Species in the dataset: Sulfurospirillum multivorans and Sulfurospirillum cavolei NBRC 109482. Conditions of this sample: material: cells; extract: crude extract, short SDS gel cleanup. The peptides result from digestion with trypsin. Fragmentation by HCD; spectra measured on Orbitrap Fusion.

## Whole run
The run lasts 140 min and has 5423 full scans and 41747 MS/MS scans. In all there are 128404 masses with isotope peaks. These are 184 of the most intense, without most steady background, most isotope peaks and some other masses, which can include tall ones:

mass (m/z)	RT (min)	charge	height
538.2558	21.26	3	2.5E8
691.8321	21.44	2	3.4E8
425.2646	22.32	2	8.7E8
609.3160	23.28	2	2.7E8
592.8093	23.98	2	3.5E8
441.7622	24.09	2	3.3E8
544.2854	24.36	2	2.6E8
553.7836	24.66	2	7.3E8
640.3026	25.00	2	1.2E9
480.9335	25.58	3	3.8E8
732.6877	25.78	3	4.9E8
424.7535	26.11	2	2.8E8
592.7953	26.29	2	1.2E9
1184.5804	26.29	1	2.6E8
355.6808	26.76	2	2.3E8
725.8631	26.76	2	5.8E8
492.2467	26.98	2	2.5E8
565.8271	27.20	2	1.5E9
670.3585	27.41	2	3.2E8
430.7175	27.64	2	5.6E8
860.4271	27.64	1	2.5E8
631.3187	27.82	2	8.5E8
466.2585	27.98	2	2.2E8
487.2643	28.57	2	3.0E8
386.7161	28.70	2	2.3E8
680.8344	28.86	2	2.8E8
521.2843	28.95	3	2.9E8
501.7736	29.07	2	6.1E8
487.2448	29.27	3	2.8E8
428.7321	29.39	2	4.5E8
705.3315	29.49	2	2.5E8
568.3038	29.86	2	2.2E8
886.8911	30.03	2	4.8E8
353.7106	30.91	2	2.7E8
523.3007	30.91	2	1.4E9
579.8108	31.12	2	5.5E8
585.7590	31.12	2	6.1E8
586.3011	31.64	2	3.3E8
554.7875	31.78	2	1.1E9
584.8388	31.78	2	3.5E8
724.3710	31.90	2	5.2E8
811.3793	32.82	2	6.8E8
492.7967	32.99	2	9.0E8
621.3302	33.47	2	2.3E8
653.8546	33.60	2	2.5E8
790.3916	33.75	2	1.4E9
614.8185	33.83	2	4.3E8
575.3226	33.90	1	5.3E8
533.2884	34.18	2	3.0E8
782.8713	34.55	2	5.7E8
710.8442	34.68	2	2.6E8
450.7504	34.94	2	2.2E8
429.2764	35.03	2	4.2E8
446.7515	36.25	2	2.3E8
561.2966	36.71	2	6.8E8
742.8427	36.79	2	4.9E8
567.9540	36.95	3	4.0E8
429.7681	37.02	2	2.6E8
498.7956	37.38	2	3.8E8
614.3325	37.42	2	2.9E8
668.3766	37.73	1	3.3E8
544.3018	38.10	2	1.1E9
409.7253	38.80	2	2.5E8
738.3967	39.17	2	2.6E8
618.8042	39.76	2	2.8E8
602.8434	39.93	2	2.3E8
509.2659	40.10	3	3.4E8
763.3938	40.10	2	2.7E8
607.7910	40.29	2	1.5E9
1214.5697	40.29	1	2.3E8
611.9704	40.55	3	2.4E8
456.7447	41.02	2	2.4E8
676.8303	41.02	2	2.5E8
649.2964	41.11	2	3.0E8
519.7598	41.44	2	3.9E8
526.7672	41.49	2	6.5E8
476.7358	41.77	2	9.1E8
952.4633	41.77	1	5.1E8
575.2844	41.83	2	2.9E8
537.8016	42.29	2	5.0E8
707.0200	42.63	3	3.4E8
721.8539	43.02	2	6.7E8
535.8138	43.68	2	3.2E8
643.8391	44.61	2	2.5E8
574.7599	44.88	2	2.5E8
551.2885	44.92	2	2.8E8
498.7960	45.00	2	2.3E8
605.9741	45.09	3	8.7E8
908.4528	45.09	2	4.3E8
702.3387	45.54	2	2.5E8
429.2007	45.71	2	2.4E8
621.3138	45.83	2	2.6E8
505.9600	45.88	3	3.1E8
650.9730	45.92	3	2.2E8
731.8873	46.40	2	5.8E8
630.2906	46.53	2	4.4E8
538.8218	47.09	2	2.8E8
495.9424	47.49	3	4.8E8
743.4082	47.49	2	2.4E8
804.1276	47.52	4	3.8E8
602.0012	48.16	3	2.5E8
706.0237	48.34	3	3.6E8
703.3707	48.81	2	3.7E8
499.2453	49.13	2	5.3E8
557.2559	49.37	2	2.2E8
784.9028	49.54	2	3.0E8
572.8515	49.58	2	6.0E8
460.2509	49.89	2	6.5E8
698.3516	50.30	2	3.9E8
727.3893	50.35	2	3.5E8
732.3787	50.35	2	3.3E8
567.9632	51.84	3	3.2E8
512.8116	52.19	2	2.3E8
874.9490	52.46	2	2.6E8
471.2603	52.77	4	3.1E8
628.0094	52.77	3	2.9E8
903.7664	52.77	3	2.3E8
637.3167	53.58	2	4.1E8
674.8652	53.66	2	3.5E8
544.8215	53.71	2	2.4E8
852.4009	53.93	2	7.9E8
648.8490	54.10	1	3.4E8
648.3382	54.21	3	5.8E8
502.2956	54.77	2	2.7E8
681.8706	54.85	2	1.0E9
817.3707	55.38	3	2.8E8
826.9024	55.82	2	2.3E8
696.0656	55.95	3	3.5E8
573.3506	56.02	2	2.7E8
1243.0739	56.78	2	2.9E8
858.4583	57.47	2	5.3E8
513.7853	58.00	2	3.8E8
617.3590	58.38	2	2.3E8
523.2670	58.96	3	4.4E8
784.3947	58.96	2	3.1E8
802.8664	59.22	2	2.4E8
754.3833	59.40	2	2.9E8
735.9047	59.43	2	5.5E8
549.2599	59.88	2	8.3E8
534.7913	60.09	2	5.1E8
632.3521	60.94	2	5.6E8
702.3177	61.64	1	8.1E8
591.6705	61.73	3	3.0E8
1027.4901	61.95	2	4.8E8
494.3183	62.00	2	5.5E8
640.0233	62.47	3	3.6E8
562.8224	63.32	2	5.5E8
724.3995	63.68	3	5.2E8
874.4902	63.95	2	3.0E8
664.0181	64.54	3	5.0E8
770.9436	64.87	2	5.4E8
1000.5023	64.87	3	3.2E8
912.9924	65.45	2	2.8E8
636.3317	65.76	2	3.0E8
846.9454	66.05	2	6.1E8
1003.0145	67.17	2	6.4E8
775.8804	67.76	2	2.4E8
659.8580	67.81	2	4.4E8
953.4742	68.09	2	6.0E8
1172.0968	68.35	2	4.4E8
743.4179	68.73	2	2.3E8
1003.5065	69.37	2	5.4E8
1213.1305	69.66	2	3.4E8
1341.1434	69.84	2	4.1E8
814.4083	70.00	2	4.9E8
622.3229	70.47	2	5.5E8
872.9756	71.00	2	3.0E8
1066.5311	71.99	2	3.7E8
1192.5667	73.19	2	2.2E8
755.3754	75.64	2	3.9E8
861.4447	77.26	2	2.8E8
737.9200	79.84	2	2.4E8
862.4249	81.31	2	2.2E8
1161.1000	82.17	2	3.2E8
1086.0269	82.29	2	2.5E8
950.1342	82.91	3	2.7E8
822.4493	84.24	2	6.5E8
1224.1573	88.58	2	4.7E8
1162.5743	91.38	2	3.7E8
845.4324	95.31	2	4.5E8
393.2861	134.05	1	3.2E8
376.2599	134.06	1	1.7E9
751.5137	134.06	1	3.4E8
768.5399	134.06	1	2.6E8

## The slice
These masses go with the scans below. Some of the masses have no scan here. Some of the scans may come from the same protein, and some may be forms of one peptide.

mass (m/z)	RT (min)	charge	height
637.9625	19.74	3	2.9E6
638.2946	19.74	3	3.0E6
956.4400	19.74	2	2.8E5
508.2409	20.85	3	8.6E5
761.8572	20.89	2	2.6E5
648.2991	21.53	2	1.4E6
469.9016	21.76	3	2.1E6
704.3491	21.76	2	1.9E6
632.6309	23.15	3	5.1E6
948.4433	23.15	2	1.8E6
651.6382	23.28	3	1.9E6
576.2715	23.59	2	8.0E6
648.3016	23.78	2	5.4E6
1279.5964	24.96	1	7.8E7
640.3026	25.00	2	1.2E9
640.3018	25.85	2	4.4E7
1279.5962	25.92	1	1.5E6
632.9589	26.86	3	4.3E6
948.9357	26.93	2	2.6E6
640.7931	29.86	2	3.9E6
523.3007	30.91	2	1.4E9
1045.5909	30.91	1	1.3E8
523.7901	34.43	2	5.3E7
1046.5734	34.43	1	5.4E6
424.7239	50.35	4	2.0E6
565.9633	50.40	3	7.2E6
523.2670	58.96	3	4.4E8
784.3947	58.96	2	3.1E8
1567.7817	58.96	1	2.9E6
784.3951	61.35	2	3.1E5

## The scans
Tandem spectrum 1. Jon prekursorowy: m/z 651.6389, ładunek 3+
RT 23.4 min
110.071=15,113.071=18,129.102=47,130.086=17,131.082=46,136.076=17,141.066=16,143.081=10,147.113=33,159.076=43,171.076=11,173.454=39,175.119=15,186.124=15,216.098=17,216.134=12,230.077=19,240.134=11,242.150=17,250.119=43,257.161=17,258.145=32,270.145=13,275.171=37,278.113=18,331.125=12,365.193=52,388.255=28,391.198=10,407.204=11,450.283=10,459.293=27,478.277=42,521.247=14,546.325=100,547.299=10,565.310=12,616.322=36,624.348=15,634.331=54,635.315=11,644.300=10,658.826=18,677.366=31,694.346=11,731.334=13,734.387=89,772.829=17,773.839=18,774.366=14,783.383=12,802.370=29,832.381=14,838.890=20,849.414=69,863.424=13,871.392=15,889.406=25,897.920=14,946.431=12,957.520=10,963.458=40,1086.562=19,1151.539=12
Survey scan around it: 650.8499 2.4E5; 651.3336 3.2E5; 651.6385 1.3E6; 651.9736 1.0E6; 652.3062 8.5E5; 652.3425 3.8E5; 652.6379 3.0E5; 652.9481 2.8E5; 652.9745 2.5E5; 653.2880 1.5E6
Annotation:
  546.325 y5
  734.387 y7
  849.414 y8
  129.102 y1-H2O
  131.082 a2
  159.076 b2
  963.458 y9
  275.171 y2
  147.113 y1
  258.145 y2-NH3
  677.366 y6
  802.370 b8
  388.255 y3
  459.293 y4
  889.406 b9
  230.077 ND internal
  130.086 y1-NH3
  257.161 y2-H2O
  216.098 TN internal
  242.150 LQ internal
  141.066 b2-H2O
  871.392 b9-H2O
  897.920 y17 2+
  832.381 y8-NH3
  731.334 b7
  783.383 y15 2+
  331.125 TND internal
  1151.539 y11
  946.431 y9-NH3
Candidates, best first:
  GTNDTK[Carbamidomethyl]GASTNDGMSALQK	fair, 70%

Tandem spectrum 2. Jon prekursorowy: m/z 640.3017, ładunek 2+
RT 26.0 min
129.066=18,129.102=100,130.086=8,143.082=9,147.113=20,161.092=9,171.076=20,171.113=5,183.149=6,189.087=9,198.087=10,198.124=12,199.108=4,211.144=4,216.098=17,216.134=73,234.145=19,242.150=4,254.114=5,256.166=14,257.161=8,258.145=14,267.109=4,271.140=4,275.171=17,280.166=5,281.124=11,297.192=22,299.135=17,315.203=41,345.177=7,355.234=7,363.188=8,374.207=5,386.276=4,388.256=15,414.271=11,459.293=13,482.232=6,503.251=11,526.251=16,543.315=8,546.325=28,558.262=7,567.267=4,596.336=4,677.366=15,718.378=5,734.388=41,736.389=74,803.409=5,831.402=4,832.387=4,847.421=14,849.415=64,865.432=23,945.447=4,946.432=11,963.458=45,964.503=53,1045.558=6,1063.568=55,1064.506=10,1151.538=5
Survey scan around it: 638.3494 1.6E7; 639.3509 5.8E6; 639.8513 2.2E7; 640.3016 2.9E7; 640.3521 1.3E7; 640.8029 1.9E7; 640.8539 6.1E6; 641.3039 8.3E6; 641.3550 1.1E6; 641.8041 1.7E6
Annotation:
  129.102 y1-H2O
  849.415 y8
  963.458 y9
  734.388 y7
  546.325 y5
  147.113 y1
  129.066 b2
  216.098 b3
  299.135 b4-H2O
  275.171 y2
  388.256 y3
  677.366 y6
  258.145 y2-NH3
  459.293 y4
  946.432 y9-NH3
  198.087 b3-H2O
  1064.506 y10
  257.161 y2-H2O
  130.086 y1-NH3
  482.232 y9 2+
  1151.538 y11
  831.402 y8-H2O
  832.387 y8-NH3
  945.447 y9-H2O
  567.267 y11-H2O 2+
Candidates, best first:
  GASTNDGMSALQK	firm, 99%
Probably co-isolated: SKVVEPLYESK, 2+, precursor 639.85. Ions: b2 216.134, y2 234.145, b3 315.203, y3 363.188, b4 414.271, y4 526.251, b5 543.315, y6 736.389, y7 865.432, y8 964.503, b9 1045.558, y9 1063.568

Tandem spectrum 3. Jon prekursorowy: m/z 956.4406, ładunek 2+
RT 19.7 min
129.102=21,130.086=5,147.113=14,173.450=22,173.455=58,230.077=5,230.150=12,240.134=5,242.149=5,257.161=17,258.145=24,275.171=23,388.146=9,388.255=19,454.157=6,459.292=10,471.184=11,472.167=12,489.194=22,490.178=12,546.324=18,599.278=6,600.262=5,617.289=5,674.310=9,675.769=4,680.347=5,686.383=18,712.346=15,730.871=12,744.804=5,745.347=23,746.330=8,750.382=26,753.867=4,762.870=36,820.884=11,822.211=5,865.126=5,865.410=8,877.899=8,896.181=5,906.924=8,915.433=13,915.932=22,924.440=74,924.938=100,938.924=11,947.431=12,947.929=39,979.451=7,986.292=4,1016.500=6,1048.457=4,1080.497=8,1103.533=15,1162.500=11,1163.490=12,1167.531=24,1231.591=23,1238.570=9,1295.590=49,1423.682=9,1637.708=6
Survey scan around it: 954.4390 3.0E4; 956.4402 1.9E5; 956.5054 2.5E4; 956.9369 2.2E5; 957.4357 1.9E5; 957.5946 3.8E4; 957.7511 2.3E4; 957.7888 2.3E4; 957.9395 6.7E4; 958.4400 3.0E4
Relative to scan 2, the neutral mass is about 632.28 Da heavier. Recurring here: that scan's y1, y2, y3, y4 and y5.
Annotation:
  924.938 precursor-CH4SO 2+ iso1
  924.440 precursor-CH4SO 2+
  1295.590 y13
  947.929 precursor-NH3 2+
  762.870 y15 2+
  750.382 y7
  1167.531 y11
  258.145 y2-NH3
  1231.591 y13-CH4SO
  275.171 y2
  745.347 b8
  489.194 b5
  129.102 y1-H2O
  388.255 y3
  546.324 y5
  686.383 y7-CH4SO
  257.161 y2-H2O
  712.346 y14 2+
  1103.533 y11-CH4SO
  147.113 y1
  730.871 y15-CH4SO 2+
  472.167 b5-NH3
  230.150 TK internal
  947.431 precursor-H2O 2+
  471.184 b5-H2O
  1162.500 b12
  459.292 y4
  674.310 b7
  1423.682 y14
  1238.570 y12
  388.146 b4
  865.410 y8
  1080.497 y10
  979.451 y9
  1637.708 b17
  599.278 b6-H2O
  1016.500 y10-CH4SO
  680.347 y14-CH4SO 2+
  600.262 b6-NH3
  242.149 LQ internal
  617.289 b6
  230.077 ND internal
  130.086 y1-NH3
  753.867 y15-H2O 2+
Candidates, best first:
  GTNDTKGASTNDGM[Oxidation]SALQK	firm, 99%

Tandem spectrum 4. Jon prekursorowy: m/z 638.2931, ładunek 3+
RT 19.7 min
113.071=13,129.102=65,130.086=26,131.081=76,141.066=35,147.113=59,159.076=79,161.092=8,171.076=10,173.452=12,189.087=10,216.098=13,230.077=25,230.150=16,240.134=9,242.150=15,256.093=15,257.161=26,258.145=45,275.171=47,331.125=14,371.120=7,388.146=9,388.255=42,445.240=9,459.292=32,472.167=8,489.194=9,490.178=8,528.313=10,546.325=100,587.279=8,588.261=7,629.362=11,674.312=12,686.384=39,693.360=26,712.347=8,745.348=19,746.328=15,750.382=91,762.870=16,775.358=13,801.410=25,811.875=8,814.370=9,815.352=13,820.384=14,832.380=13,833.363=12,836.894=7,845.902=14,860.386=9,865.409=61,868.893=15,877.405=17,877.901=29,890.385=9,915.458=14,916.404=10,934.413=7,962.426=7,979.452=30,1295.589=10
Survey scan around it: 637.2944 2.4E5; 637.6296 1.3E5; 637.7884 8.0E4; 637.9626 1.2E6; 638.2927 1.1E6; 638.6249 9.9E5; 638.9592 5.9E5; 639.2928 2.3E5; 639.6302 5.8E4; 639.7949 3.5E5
Annotation:
  546.325 y5
  750.382 y7
  159.076 b2
  131.081 a2
  129.102 y1-H2O
  865.409 y8
  147.113 y1
  275.171 y2
  258.145 y2-NH3
  388.255 y3
  686.384 y7-CH4SO
  141.066 b2-H2O
  459.292 y4
  979.452 y9
  877.901 y17 2+ iso1
  693.360 y6
  130.086 y1-NH3
  257.161 y2-H2O
  801.410 y8-CH4SO
  230.077 ND internal
  745.348 b8
  877.405 y17 2+
  762.870 y15 2+
  230.150 y4 2+
  868.893 y17-NH3 2+
  256.093 b3-NH3
  242.150 LQ internal
  915.458 y9-CH4SO
  331.125 TND internal
  820.384 y16 2+
  216.098 TN internal
  815.352 b9-NH3
  832.380 b9
  674.312 b7
  629.362 y6-CH4SO
  1295.589 y13
  189.087 ST internal
  171.076 ST-H2O internal
  528.313 y5-H2O
  916.404 b10-NH3
  489.194 b5
  814.370 b9-H2O
  388.146 b4
  712.347 y14 2+
  472.167 b5-NH3
  161.092 ST-CO internal
  811.875 y16-NH3 2+
  371.120 b4-NH3
  962.426 y9-NH3
Candidates, best first:
  GTNDTKGASTNDGM[Oxidation]SALQK isolated at M+1	tentative, 60%
  GTN[Deamidated]DTKGASTNDGM[Oxidation]SALQK	speculative, 30%
A deamidated peptide is hard to tell from a heavier isotope of the unmodified one.

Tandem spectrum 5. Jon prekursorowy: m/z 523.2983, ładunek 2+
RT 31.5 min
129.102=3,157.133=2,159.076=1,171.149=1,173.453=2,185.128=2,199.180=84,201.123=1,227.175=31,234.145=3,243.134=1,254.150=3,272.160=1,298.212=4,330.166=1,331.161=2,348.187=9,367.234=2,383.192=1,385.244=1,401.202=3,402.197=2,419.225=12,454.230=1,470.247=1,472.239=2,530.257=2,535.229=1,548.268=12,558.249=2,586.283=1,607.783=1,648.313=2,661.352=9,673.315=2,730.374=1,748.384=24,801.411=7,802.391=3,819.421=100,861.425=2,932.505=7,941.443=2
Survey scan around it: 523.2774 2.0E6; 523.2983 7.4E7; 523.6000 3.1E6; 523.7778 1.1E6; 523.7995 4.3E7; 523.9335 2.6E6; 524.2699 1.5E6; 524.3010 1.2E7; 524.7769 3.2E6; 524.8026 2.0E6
Annotation:
  819.421 y8
  199.180 a2
  227.175 b2
  748.384 y7
  419.225 y4
  548.268 y5
  661.352 y6
  348.187 y3
  801.411 y8-H2O
  932.505 y9
  298.212 b3
  802.391 y8-NH3
  254.150 IAS-H2O internal
  129.102 y1-H2O
  401.202 ASLE internal
  234.145 y2
  185.128 IA internal
  331.161 y3-NH3
  157.133 IA-CO internal
  402.197 y4-NH3
  530.257 y5-H2O
  367.234 b4-H2O
  159.076 AS internal
  272.160 IAS internal
  201.123 SL internal
  243.134 LE internal
  385.244 b4
  730.374 y7-H2O
  330.166 SLE internal
Candidates, best first:
  LIASLEANSK	firm, 99%

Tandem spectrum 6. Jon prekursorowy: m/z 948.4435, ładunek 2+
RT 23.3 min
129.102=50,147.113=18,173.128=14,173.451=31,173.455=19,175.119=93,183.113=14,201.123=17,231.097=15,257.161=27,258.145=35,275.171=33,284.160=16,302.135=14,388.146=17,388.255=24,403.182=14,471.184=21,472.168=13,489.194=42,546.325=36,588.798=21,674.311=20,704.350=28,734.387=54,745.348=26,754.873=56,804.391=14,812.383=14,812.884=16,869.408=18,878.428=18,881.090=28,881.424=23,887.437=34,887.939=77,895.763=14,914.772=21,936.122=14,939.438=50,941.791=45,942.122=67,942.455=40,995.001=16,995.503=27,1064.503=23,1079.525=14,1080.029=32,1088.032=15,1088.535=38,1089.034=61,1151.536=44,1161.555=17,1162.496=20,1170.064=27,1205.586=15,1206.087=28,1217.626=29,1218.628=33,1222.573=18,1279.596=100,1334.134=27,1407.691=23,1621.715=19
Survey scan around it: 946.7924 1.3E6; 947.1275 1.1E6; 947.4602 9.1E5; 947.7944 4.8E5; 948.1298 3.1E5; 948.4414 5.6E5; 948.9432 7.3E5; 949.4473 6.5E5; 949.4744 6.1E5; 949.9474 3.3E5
Relative to scan 3, the neutral mass is about 15.99 Da lighter. The peaks in common include scan 3's b5, b7, b8, b12, y1, y2, y3 and y5. Moved by the same mass: that scan's b17 to 1621.715, y7 to 734.387, y10 to 1064.503, y11 to 1151.536, y12 to 1222.573.
Annotation:
  1279.596 y13
  754.873 y15 2+
  734.387 y7
  129.102 y1-H2O
  939.438 precursor-H2O 2+
  1151.536 y11
  489.194 b5
  546.325 y5
  258.145 y2-NH3
  275.171 y2
  704.350 y14 2+
  257.161 y2-H2O
  745.348 b8
  388.255 y3
  1064.503 y10
  1407.691 y14
  471.184 b5-H2O
  674.311 b7
  1162.496 b12
  1621.715 b17
  869.408 y17 2+
  1222.573 y12
  147.113 y1
  388.146 b4
  812.884 y16 2+ iso1
  812.383 y16 2+
  472.168 b5-NH3
Candidates, best first:
  GTNDTKGASTNDGMSALQK	firm, 99%

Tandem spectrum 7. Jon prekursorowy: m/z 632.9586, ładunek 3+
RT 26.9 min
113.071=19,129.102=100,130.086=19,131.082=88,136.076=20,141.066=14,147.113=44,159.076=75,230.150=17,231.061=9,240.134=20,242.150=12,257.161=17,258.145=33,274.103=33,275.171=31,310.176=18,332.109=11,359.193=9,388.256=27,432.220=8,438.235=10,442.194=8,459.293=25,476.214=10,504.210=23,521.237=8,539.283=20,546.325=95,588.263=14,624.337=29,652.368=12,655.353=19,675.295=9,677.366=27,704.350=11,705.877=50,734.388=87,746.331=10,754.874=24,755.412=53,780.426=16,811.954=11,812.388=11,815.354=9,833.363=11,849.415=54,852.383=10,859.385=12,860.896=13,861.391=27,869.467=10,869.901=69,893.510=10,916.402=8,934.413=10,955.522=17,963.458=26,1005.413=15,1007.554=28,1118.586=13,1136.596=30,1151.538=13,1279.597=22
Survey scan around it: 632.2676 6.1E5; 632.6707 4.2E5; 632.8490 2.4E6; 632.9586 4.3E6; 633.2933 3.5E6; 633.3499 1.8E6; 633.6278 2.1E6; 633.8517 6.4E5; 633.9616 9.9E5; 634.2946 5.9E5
Against scan 6, this peptide measures about 0.98 Da heavier. Recurring here: that scan's y3, y5, y7, y11, y13, y14 2+, y15 2+ and y16 2+. Moved by the same mass, divided by the ion's charge: that scan's b7 to 675.295, b8 to 746.331, y17 2+ to 869.901.
Annotation:
  129.102 y1-H2O
  546.325 y5
  131.082 a2
  734.388 y7
  159.076 b2
  869.901 y17 2+
  849.415 y8
  147.113 y1
  258.145 y2-NH3
  274.103 b3
  275.171 y2
  861.391 y17-NH3 2+
  388.256 y3
  677.366 y6
  963.458 y9
  459.293 y4
  754.874 y15 2+
  1279.597 y13
  130.086 y1-NH3
  257.161 y2-H2O
  230.150 y4 2+
  141.066 b2-H2O
  860.896 y17-H2O 2+
  1151.538 y11
  242.150 LQ internal
  704.350 y14 2+
  332.109 TN[Deamidated]D internal
  812.388 y16 2+
  833.363 b9
  746.331 b8
  934.413 b10
  231.061 N[Deamidated]D internal
  675.295 b7
  815.354 b9-H2O
  916.402 b10-H2O
Candidates, best first:
  GTN[Deamidated]DTKGASTNDGMSALQK	firm, 99%

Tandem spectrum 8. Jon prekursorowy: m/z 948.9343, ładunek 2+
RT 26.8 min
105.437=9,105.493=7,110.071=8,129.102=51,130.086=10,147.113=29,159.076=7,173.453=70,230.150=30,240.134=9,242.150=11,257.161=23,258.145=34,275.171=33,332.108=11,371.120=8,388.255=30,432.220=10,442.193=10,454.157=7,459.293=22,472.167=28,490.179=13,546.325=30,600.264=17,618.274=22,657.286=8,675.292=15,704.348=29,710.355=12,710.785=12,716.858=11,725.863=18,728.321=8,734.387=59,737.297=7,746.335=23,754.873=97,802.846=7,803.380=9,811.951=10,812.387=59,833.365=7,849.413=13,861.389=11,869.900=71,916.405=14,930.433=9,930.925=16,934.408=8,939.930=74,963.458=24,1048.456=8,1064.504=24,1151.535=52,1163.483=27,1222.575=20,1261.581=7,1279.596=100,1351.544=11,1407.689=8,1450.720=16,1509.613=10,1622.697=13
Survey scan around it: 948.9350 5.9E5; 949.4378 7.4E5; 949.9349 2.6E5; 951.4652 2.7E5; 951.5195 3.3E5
Same neutral mass as scan 7, in a different charge state and at about the same time. The peaks in common include scan 7's y8, y9, y11, y13, y14 2+, y15 2+, y16 2+ and y17 2+.
Annotation:
  1279.596 y13
  754.873 y15 2+
  939.930 precursor-H2O 2+
  869.900 y17 2+
  734.387 y7
  812.387 y16 2+
  1151.535 y11
  129.102 y1-H2O
  258.145 y2-NH3
  275.171 y2
  546.325 y5
  230.150 TK internal
  388.255 y3
  147.113 y1
  704.348 y14 2+
  472.167 b5-H2O
  1163.483 b12
  963.458 y9
  1064.504 y10
  746.335 b8
  257.161 y2-H2O
  618.274 b6
  459.293 y4
  1222.575 y12
  600.264 b6-H2O
  675.292 b7
  916.405 b10-H2O
  1622.697 b17
  490.179 b5
  849.413 y8
  710.785 b15-H2O 2+
  242.150 LQ internal
  332.108 TN[Deamidated]D internal
  861.389 y17-NH3 2+
  1351.544 b14
  1509.613 b16
  130.086 y1-NH3
  803.380 y16-H2O 2+
  934.408 b10
  371.120 b4-H2O
  657.286 b7-H2O
  1048.456 b11
  728.321 b8-H2O
  1407.689 y14
  159.076 b2
  833.365 b9
  1261.581 y13-H2O
  802.846 b17-H2O 2+
Candidates, best first:
  GTN[Deamidated]DTKGASTNDGMSALQK	firm, 99%

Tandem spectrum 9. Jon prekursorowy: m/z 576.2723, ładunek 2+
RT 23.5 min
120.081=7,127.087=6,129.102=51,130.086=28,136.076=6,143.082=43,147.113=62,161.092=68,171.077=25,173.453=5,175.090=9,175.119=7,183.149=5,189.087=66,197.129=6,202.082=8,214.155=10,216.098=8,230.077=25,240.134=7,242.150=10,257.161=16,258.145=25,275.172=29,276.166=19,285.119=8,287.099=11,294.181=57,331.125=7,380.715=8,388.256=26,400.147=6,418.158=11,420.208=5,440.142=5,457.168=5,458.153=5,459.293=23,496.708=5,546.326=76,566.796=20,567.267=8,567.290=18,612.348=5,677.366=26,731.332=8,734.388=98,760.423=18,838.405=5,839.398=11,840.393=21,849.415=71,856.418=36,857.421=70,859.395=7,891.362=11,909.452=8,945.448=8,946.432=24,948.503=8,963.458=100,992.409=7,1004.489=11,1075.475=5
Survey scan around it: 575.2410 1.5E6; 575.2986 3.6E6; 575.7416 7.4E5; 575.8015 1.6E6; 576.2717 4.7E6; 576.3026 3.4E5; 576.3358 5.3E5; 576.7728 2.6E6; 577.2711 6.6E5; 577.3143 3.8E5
Compared with scan 2, this peptide measures about 128.06 Da lighter. Shared peaks include that scan's y2, y3, y4, y5, y6, y7, y8 and y9.
Annotation:
  963.458 y9
  734.388 y7
  546.326 y5
  849.415 y8
  161.092 a2
  189.087 b2
  147.113 y1
  129.102 y1-H2O
  275.172 y2
  130.086 y1-NH3
  388.256 y3
  677.366 y6
  230.077 ND internal
  258.145 y2-NH3
  171.077 b2-H2O
  946.432 y9-NH3
  459.293 y4
  257.161 y2-H2O
  287.099 NDG internal
  418.158 b4
  242.150 LQ internal
  214.155 LQ-CO internal
  285.119 b3-H2O
  202.082 ND-CO internal
  567.267 precursor-H2O 2+
  216.098 TN internal
  945.448 y9-H2O
  331.125 TND internal
  400.147 b4-H2O
  458.153 b5-NH3
  457.168 b5-H2O
Candidates, best first:
  STNDGMSALQK	firm, 99%

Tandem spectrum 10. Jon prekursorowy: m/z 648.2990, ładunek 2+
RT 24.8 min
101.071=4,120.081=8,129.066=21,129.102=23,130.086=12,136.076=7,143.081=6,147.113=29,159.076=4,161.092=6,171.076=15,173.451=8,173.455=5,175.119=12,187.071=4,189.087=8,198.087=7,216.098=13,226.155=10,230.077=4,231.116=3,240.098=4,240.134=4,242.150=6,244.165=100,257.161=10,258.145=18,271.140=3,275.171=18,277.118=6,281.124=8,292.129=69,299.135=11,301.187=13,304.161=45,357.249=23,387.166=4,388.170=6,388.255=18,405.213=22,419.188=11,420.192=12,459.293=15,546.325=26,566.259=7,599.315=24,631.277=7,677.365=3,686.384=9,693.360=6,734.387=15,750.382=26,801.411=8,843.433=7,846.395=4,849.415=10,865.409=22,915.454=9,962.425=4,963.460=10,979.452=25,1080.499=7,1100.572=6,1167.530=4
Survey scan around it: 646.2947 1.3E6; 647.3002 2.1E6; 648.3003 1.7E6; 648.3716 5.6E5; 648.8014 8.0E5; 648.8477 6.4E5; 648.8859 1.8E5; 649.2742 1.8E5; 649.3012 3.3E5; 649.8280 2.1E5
Against scan 2, this peptide measures about 15.99 Da heavier. The peaks in common include scan 2's b2, b3, y1, y2, y3, y4 and y5. Moved by the same mass: scan 2's y6 to 693.360, y7 to 750.382, y8 to 865.409, y9 to 979.452, y10 to 1080.499.
Annotation:
  147.113 y1
  546.325 y5
  750.382 y7
  979.452 y9
  129.102 y1-H2O
  865.409 y8
  129.066 b2
  388.255 y3
  258.145 y2-NH3
  275.171 y2
  459.293 y4
  216.098 b3
  130.086 y1-NH3
  299.135 b4-H2O
  257.161 y2-H2O
  915.454 y9-CH4SO
  686.384 y7-CH4SO
  801.411 y8-CH4SO
  1080.499 y10
  198.087 b3-H2O
  693.360 y6
  101.071 a2
  962.425 y9-NH3
  1167.530 y11
Candidates, best first:
  GASTNDGM[Oxidation]SALQK	firm, 99%

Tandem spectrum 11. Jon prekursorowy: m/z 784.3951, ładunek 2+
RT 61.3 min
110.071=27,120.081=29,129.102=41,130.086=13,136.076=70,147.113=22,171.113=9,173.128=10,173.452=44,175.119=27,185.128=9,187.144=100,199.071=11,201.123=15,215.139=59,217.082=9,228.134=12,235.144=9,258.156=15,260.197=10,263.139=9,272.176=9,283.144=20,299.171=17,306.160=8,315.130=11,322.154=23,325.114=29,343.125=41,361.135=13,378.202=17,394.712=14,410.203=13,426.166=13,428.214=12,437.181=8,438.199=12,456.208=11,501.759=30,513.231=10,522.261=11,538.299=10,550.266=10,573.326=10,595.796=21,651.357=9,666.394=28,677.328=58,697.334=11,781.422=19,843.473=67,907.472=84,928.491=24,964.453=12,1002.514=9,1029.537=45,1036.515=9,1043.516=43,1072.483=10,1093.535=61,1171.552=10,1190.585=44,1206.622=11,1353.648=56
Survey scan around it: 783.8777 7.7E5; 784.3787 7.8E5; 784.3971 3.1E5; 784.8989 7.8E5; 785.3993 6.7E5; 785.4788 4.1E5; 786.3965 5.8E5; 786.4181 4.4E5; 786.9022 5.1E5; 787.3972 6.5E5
Annotation:
  187.144 a2
  136.076 imm(Y)
  215.139 b2
  677.328 y10 2+
  1353.648 y10
  1190.585 y9
  1043.516 y8
  120.081 imm(F)
  666.394 y5
  175.119 y1
  928.491 y7
  595.796 y9 2+
  781.422 y6
  378.202 b3
  201.123 TV internal
  426.166 YFD internal
  697.334 b11 2+
  522.261 y8 2+
  173.128 TV-CO internal
  538.299 y4
Candidates, best first:
  TIYFDFDKYTVR	firm, 99%

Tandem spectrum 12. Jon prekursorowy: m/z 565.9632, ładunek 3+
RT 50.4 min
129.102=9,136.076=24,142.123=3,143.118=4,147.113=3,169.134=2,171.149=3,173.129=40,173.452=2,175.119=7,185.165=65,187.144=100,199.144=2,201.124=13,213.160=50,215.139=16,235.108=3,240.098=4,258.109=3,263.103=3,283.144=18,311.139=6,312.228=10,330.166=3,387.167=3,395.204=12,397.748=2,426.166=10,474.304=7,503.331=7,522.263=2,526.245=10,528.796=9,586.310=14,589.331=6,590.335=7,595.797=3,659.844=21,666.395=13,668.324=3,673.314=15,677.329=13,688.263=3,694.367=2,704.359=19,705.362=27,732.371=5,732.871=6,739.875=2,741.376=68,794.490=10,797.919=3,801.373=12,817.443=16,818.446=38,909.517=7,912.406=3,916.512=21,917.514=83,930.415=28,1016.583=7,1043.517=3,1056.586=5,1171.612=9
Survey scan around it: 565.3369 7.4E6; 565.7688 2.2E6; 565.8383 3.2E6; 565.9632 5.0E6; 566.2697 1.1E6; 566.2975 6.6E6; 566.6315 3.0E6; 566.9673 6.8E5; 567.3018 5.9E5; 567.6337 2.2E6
Compared with scan 11, the neutral mass is about 128.09 Da heavier. Recurring here: scan 11's b2. Moved by the same mass: that scan's y4 to 666.395 (y5 here), y5 to 794.490 (y6 here), y6 to 909.517 (y7 here), y7 to 1056.586 (y8 here), y8 to 1171.612 (y9 here).
Annotation:
  187.144 a2
  741.376 y11 2+
  136.076 imm(Y)
  659.844 y10 2+
  215.139 b2
  586.310 y9 2+
  666.395 y5
  794.490 y6
  426.166 YFD internal
  528.796 y8 2+
  129.102 y1-H2O
  1171.612 y9
  909.517 y7
  503.331 y4
  732.871 y11-H2O 2+ iso1
  732.371 y11-H2O 2+
  1056.586 y8
  147.113 y1
  797.919 y12 2+
  397.748 y6 2+
Candidates, best first:
  TIYFDFDKYTVRK	firm, 99%

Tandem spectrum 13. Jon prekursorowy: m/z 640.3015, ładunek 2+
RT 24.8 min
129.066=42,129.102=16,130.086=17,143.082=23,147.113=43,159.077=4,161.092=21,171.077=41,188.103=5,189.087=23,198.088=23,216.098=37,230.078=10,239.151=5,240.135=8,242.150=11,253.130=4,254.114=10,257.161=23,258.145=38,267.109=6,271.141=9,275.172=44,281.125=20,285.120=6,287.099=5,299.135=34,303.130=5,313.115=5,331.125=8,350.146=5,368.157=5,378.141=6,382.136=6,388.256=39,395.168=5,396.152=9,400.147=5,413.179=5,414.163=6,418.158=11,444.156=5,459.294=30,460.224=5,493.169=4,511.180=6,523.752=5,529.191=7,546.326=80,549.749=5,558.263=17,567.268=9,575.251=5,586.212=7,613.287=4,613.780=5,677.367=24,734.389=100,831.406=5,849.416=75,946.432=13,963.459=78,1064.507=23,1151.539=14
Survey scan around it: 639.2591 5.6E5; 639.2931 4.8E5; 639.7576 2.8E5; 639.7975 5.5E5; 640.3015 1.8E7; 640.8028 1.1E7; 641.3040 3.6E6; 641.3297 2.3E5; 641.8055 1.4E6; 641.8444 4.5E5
Same precursor as scan 2. The peaks in common include that scan's y4, y5, y6, y7, y8, y9, y10 and y11.
Annotation:
  734.389 y7
  546.326 y5
  963.459 y9
  849.416 y8
  275.172 y2
  147.113 y1
  129.066 b2
  171.077 ST-H2O internal
  388.256 y3
  258.145 y2-NH3
  216.098 b3
  299.135 b4-H2O
  459.294 y4
  677.367 y6
  198.088 b3-H2O
  189.087 ST internal
  257.161 y2-H2O
  1064.507 y10
  161.092 ST-CO internal
  130.086 y1-NH3
  129.102 y1-H2O
  1151.539 y11
  946.432 y9-NH3
  242.150 LQ internal
  418.158 STND internal
  230.078 ND internal
  567.268 y11-H2O 2+
  331.125 TND internal
  529.191 b6-NH3
  586.212 b7-NH3
  285.120 STN-H2O internal
  414.163 b5-NH3
  188.103 a3
  287.099 NDG internal
  313.115 TND-H2O internal
  523.752 y10-H2O 2+
  303.130 STN internal
  831.406 y8-H2O
  413.179 b5-H2O
  159.077 AS internal
Candidates, best first:
  GASTNDGMSALQK	firm, 99%

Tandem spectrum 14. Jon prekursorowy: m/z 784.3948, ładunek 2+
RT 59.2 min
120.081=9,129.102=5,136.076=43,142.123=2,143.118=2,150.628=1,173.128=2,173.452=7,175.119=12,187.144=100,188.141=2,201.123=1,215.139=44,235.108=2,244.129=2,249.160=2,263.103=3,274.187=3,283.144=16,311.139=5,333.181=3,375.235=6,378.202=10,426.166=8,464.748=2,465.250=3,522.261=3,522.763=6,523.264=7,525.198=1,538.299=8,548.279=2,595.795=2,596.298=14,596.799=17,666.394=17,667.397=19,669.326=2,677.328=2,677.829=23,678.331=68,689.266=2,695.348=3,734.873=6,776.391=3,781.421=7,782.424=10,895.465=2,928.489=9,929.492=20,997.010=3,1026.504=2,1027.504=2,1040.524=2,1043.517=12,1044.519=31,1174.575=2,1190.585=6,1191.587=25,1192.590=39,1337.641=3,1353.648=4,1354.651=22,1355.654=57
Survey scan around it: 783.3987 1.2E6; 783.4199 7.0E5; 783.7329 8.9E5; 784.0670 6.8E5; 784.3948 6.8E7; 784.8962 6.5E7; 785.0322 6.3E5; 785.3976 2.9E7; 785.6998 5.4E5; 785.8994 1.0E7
Same precursor as scan 11, but 2 min earlier. Recurring here: that scan's y6, y7, y8, y8 2+, y9, y9 2+, y10 and y10 2+.
Annotation:
  187.144 a2
  215.139 b2
  136.076 imm(Y)
  666.394 y5
  175.119 y1
  1043.517 y8
  378.202 b3
  928.489 y7
  120.081 imm(F)
  426.166 YFD internal
  538.299 y4
  781.421 y6
  1190.585 y9
  375.235 y3
  1353.648 y10
  274.187 y2
  522.261 y8 2+
  595.795 y9 2+
  677.328 y10 2+
  464.748 y7 2+
  525.198 FDFD internal
Candidates, best first:
  TIYFDFDKYTVR	firm, 99%

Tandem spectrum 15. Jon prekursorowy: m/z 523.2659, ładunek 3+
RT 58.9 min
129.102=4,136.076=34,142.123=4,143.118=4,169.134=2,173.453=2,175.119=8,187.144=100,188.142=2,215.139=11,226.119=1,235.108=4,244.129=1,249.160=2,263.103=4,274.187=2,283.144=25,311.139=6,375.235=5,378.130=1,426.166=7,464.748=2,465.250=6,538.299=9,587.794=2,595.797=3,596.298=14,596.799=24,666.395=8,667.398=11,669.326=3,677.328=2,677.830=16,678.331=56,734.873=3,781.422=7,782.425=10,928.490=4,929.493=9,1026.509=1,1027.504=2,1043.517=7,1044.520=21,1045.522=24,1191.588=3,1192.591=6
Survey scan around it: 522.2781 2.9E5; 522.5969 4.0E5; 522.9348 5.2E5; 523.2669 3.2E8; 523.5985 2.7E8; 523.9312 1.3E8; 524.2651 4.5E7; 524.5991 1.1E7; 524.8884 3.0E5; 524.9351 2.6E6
Same neutral mass as scan 11, in a different charge state, but 2 min earlier. Shared peaks include that scan's y1, y4, y5, y6, y7, y8, y9 2+ and y10 2+.
Annotation:
  187.144 a2
  136.076 imm(Y)
  283.144 YF-CO internal
  215.139 b2
  538.299 y4
  666.395 y5
  175.119 y1
  426.166 YFD internal
  781.422 y6
  1043.517 y8
  311.139 YF internal
  375.235 y3
  263.103 FD internal
  928.490 y7
  235.108 FD-CO internal
  595.797 y9 2+
  464.748 y7 2+
  677.328 y10 2+
  274.187 y2
  244.129 DK internal
  378.130 DFD internal
Candidates, best first:
  TIYFDFDKYTVR	firm, 99%

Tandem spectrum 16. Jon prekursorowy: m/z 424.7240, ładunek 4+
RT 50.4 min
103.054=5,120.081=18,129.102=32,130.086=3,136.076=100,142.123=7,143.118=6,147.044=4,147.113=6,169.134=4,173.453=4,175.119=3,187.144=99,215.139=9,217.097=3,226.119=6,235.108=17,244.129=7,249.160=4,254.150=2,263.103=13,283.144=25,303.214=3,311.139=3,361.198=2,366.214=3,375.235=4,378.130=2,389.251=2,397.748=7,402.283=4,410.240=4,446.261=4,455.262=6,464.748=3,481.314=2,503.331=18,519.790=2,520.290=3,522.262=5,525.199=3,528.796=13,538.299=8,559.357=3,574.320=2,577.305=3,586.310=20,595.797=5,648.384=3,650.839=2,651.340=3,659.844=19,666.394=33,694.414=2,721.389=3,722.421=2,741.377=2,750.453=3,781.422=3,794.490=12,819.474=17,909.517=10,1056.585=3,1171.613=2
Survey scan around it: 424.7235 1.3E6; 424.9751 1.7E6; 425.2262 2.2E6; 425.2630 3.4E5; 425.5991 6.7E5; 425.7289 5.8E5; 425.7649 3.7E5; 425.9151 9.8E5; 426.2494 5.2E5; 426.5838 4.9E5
Same neutral mass as scan 12, in a different charge state and at about the same time. Recurring here: scan 12's y6 2+, y7, y8, y8 2+, y9, y9 2+, y10 2+ and y11 2+.
Annotation:
  136.076 imm(Y)
  187.144 a2
  666.394 y5
  129.102 y1-H2O
  283.144 YF-CO internal
  586.310 y9 2+
  659.844 y10 2+
  503.331 y4
  120.081 imm(F)
  235.108 FD-CO internal
  263.103 FD internal
  528.796 y8 2+
  794.490 y6
  909.517 y7
  215.139 b2
  397.748 y6 2+
  244.129 DK internal
  455.262 y7 2+
  147.113 y1
  402.283 y3
  446.261 y7-H2O 2+
  577.305 y9-H2O 2+
  130.086 y1-NH3
  303.214 y2
  311.139 YF internal
  520.290 YTVR internal
  651.340 y10-H2O 2+ iso1
  525.199 FDFD internal
  648.384 y5-H2O
  1056.585 y8
  378.130 DFD internal
  650.839 y10-H2O 2+
  741.377 y11 2+
  519.790 y8-H2O 2+
  1171.613 y9
Candidates, best first:
  TIYFDFDKYTVRK	firm, 99%

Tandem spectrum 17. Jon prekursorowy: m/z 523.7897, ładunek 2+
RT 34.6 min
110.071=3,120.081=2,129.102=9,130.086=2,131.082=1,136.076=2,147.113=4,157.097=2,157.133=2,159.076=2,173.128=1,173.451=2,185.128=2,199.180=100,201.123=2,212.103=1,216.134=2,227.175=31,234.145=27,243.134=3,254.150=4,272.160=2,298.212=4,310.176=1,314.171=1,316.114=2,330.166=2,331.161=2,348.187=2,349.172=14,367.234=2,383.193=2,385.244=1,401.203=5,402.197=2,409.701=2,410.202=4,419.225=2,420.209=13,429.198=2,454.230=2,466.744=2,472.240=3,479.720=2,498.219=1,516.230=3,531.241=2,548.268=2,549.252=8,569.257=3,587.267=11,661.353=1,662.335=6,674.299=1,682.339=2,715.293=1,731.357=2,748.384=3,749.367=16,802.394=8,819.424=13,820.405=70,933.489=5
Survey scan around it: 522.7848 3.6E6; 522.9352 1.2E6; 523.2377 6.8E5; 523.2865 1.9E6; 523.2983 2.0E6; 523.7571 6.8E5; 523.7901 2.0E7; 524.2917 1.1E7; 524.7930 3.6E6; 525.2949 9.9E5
Compared with scan 5, this peptide measures about 0.98 Da heavier. Shared peaks include scan 5's b2, b3, b4 and y2. Moved by the same mass: scan 5's y3 to 349.172, y4 to 420.209, y5 to 549.252, y6 to 662.335, y7 to 749.367.
Annotation:
  199.180 a2
  820.405 y8
  227.175 b2
  234.145 y2
  749.367 y7
  349.172 y3
  420.209 y4
  129.102 y1-H2O
  549.252 y5
  802.394 y8-H2O
  662.335 y6
  401.203 ASLE internal
  933.489 y9
  254.150 IAS-H2O internal
  298.212 b3
  147.113 y1
  243.134 LE internal
  157.133 IA-CO internal
  159.076 AS internal
  272.160 IAS internal
  185.128 IA internal
  429.198 LEAN[Deamidated] internal
  367.234 b4-H2O
  130.086 y1-NH3
  201.123 SL internal
  216.134 y2-H2O
  316.114 EAN[Deamidated] internal
  331.161 y3-H2O
  531.241 y5-H2O
  330.166 SLE internal
  731.357 y7-H2O
  402.197 y4-H2O
  314.171 LEA internal
  173.128 SL-CO internal
  385.244 b4
  131.082 AS-CO internal
Candidates, best first:
  LIASLEAN[Deamidated]SK	firm, 98%

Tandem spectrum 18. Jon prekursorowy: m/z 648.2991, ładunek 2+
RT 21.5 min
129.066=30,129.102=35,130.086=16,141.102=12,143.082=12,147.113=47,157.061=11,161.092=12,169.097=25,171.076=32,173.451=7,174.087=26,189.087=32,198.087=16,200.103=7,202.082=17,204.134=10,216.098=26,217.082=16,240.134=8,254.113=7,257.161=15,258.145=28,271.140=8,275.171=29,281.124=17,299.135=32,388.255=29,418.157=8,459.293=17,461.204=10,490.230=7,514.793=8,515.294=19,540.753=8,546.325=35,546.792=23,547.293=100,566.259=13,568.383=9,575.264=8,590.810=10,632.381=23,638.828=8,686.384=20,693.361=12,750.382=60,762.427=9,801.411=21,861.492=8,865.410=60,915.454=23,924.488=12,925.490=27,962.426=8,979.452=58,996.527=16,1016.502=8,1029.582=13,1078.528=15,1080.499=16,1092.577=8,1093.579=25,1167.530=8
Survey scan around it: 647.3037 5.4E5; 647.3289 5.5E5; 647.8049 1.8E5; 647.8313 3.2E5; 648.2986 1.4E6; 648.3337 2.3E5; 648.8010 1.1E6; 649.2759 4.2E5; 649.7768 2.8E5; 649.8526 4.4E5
Same precursor as scan 10, but 3 min earlier. The peaks in common include that scan's y4, y5, y6, y7, y8, y9, y10 and y11.
Annotation:
  750.382 y7
  865.410 y8
  979.452 y9
  147.113 y1
  129.102 y1-H2O
  546.325 y5
  189.087 ST internal
  299.135 b4-H2O
  171.076 ST-H2O internal
  129.066 b2
  388.255 y3
  275.171 y2
  258.145 y2-NH3
  216.098 b3
  915.454 y9-CH4SO
  801.411 y8-CH4SO
  686.384 y7-CH4SO
  459.293 y4
  1080.499 y10
  130.086 y1-NH3
  198.087 b3-H2O
  257.161 y2-H2O
  161.092 ST-CO internal
  693.361 y6
  962.426 y9-NH3
  540.753 y10 2+
  1016.502 y10-CH4SO
  418.157 STND internal
  575.264 y11-H2O 2+
  1167.530 y11
  490.230 y9 2+
Candidates, best first:
  GASTNDGM[Oxidation]SALQK	firm, 99%

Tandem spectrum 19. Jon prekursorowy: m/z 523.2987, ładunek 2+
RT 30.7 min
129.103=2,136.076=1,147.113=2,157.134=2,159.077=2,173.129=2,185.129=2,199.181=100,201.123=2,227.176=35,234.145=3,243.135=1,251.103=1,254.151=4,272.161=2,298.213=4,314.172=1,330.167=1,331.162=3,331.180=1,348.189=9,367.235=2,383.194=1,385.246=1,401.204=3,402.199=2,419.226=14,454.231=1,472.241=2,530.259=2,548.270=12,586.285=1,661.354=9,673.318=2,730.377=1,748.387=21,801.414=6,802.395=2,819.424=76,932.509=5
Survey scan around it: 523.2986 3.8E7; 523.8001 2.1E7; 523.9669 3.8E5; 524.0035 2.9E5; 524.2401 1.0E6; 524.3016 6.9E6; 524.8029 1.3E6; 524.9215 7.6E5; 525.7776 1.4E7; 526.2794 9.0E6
Same precursor as scan 5. Recurring here: scan 5's y2, y3, y4, y5, y6, y7, y8 and y9.
Annotation:
  199.181 a2
  819.424 y8
  227.176 b2
  748.387 y7
  419.226 y4
  548.270 y5
  348.189 y3
  661.354 y6
  801.414 y8-H2O
  932.509 y9
  298.213 b3
  254.151 IAS-H2O internal
  401.204 ASLE internal
  234.145 y2
  331.162 y3-NH3
  802.395 y8-NH3
  129.103 y1-H2O
  185.129 IA internal
  402.199 y4-NH3
  367.235 b4-H2O
  530.259 y5-H2O
  173.129 SL-CO internal
  157.134 IA-CO internal
  201.123 SL internal
  159.077 AS internal
  272.161 IAS internal
  147.113 y1
  385.246 b4
  243.135 LE internal
  330.167 SLE internal
  730.377 y7-H2O
  314.172 LEA internal
  331.180 y6 2+
Candidates, best first:
  LIASLEANSK	firm, 99%

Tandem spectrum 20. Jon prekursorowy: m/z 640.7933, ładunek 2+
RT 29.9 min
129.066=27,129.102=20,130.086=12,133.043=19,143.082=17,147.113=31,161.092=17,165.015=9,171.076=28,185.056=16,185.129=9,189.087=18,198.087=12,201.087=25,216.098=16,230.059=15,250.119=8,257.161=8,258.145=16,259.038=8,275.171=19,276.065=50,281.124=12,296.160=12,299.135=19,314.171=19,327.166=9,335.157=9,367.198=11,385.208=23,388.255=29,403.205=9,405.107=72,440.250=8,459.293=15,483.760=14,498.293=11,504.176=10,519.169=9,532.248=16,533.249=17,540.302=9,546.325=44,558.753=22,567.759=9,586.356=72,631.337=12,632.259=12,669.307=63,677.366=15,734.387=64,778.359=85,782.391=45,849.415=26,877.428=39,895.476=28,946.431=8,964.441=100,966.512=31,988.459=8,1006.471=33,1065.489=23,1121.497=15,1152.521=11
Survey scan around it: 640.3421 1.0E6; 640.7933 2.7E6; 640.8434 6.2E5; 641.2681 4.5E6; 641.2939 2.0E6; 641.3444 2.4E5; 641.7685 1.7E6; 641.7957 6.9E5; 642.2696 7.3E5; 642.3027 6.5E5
Against scan 2, this peptide measures about 0.98 Da heavier. Recurring here: that scan's y1, y2, y3, y4, y5, y6, y7 and y8. Shifted by that mass: scan 2's y9 to 964.441, y10 to 1065.489, y11 to 1152.521.
Annotation:
  964.441 y9
  734.387 y7
  546.325 y5
  147.113 y1
  388.255 y3
  129.066 b2
  849.415 y8
  1065.489 y10
  129.102 y1-H2O
  299.135 b4-H2O
  275.171 y2
  533.249 y10 2+
  216.098 b3
  258.145 y2-NH3
  677.366 y6
  459.293 y4
  130.086 y1-NH3
  198.087 b3-H2O
  1152.521 y11
  403.205 MSAL internal
  567.759 y11-H2O 2+
  946.431 y9-H2O
  257.161 y2-H2O
Candidates, best first:
  GASTN[Deamidated]DGMSALQK	firm, 99%

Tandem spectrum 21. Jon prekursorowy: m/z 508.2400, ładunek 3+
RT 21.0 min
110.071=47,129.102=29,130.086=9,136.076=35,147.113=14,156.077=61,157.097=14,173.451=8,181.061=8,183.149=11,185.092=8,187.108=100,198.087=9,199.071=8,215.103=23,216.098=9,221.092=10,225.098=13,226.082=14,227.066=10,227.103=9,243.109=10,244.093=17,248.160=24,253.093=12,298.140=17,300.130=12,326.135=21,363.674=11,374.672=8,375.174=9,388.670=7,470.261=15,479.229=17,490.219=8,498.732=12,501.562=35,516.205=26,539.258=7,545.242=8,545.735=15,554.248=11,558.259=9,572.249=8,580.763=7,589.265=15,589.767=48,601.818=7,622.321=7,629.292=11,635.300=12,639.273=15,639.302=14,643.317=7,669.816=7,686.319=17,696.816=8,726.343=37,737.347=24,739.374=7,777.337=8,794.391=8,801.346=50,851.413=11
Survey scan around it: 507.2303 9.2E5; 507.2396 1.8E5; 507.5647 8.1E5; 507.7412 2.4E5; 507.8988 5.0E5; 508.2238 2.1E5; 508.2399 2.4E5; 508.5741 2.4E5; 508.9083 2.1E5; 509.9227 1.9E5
Annotation:
  129.102 y1-H2O
  248.160 y2
  479.229 y13 3+
  147.113 y1
  157.097 a2
  635.300 y6
  130.086 y1-NH3
  185.092 b2
  572.249 b11-NH3 2+
  669.816 y12 2+
  580.763 b11 2+
Candidates, best first:
  SPEVDMTKGTNDTK	good, 90%

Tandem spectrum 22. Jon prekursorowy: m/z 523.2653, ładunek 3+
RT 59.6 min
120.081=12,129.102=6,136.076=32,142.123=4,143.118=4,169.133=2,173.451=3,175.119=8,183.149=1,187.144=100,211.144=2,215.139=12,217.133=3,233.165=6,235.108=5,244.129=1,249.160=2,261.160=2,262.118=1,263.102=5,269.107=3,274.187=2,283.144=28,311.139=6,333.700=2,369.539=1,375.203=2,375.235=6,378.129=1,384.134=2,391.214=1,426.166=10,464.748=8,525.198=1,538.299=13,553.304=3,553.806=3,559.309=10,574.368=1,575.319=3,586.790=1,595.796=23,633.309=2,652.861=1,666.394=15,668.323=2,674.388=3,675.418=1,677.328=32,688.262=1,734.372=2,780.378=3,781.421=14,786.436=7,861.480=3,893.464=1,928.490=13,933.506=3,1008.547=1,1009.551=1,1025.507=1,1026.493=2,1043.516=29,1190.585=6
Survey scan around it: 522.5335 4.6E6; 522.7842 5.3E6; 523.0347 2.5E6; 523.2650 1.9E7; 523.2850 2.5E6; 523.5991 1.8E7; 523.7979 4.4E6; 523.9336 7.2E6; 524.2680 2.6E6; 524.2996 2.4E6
Same neutral mass as scan 14, at another charge and at about the same time. Shared peaks include that scan's y5, y6, y7, y7 2+, y8, y9, y9 2+ and y10 2+.
Annotation:
  187.144 a2
  677.328 y10 2+
  136.076 imm(Y)
  1043.516 y8
  283.144 YF-CO internal
  595.796 y9 2+
  666.394 y5
  781.421 y6
  928.490 y7
  538.299 y4
  120.081 imm(F)
  215.139 b2
  426.166 YFD internal
  464.748 y7 2+
  175.119 y1
  311.139 YF internal
  375.235 y3
  1190.585 y9
  263.102 FD internal
  235.108 FD-CO internal
  668.323 y10-H2O 2+
  1026.493 y8-NH3
  333.700 y5 2+
  274.187 y2
  1025.507 y8-H2O
  391.214 y6 2+
  525.198 FDFD internal
  586.790 y9-H2O 2+
  378.129 DFD internal
  244.129 DK internal
Candidates, best first:
  TIYFDFDKYTVR	firm, 99%

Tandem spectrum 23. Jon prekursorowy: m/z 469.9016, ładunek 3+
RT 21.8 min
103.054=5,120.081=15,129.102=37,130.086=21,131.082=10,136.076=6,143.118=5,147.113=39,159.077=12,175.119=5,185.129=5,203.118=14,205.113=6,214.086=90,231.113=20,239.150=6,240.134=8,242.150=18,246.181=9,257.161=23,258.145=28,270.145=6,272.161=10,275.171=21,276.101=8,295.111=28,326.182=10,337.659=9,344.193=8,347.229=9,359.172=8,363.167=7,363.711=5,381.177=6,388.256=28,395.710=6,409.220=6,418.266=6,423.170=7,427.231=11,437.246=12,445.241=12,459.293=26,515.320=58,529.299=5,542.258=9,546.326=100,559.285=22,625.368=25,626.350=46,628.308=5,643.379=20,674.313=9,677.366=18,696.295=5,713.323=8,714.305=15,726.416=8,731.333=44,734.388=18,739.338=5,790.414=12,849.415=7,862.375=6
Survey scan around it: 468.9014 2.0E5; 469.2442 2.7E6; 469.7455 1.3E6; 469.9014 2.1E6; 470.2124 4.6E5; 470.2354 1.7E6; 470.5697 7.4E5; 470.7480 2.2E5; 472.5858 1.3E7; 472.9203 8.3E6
Compared with scan 2, this peptide measures about 128.09 Da heavier. Recurring here: scan 2's y1, y2, y3, y4, y5, y6, y7 and y8. Shifted by that mass: that scan's b2 to 257.161 (b3 here), b3 to 344.193 (b4 here).
Annotation:
  546.326 y5
  731.333 b8
  147.113 y1
  129.102 y1-H2O
  388.256 y3
  258.145 y2-NH3
  459.293 y4
  257.161 b3
  559.285 b6
  130.086 y1-NH3
  275.171 y2
  677.366 y6
  734.388 y7
  242.150 LQ internal
  714.305 b8-NH3
  120.081 b3-H2O 2+
  445.241 b5
  159.077 AS internal
  427.231 b5-H2O
  272.161 SAL internal
  326.182 b4-H2O
  131.082 AS-CO internal
  337.659 b7 2+
  674.313 b7
  542.258 b6-NH3
  344.193 b4
  240.134 b3-NH3
  276.101 GMS internal
  713.323 b8-H2O
  849.415 y8
  239.150 b3-H2O
  862.375 b9
  529.299 y5-NH3
  185.129 AL internal
Candidates, best first:
  KGASTNDGMSALQK	firm, 99%

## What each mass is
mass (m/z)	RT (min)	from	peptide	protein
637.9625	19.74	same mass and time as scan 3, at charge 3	GTNDTKGASTNDGM[Oxidation]SALQK	pal
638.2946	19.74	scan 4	GTNDTKGASTNDGM[Oxidation]SALQK isolated at M+1 (uncertain)	pal
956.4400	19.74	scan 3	GTNDTKGASTNDGM[Oxidation]SALQK	pal
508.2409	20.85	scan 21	SPEVDMTKGTNDTK	pal
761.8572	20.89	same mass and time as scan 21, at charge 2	SPEVDMTKGTNDTK	pal
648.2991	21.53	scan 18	GASTNDGM[Oxidation]SALQK	pal
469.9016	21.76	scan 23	KGASTNDGMSALQK	pal
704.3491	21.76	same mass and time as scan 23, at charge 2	KGASTNDGMSALQK	pal
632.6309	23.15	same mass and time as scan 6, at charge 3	GTNDTKGASTNDGMSALQK	pal
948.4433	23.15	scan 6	GTNDTKGASTNDGMSALQK	pal
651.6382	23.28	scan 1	GTNDTK[Carbamidomethyl]GASTNDGMSALQK (uncertain)	pal, if the peptide is right
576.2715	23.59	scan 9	STNDGMSALQK	pal
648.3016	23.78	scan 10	GASTNDGM[Oxidation]SALQK	pal
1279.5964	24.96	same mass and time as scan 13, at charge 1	GASTNDGMSALQK	pal
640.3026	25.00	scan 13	GASTNDGMSALQK	pal
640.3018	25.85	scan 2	GASTNDGMSALQK	pal
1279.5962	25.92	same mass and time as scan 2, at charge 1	GASTNDGMSALQK	pal
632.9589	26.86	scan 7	GTN[Deamidated]DTKGASTNDGMSALQK	pal
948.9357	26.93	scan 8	GTN[Deamidated]DTKGASTNDGMSALQK	pal
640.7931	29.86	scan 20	GASTN[Deamidated]DGMSALQK	pal
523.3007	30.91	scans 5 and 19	LIASLEANSK	pal
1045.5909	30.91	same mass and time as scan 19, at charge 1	LIASLEANSK	pal
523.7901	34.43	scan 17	LIASLEAN[Deamidated]SK	pal
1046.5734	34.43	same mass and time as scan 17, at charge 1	LIASLEAN[Deamidated]SK	pal
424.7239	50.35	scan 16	TIYFDFDKYTVRK	pal
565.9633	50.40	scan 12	TIYFDFDKYTVRK	pal
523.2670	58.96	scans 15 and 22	TIYFDFDKYTVR	pal
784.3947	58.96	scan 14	TIYFDFDKYTVR	pal
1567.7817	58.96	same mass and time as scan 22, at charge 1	TIYFDFDKYTVR	pal
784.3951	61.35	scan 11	TIYFDFDKYTVR	pal

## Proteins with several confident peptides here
- Scans 2, 3, 4, 5, 6, 7, 8, 9, 10, 11, 12, 13, 14, 15, 16, 17, 18, 19, 20, 21, 22 and 23: 8 peptides of Peptidoglycan-associated lipoprotein (pal, A0AA86ALS5). These scans cover residues 23-72 of its 167 residues. Scan 1 may belong here too.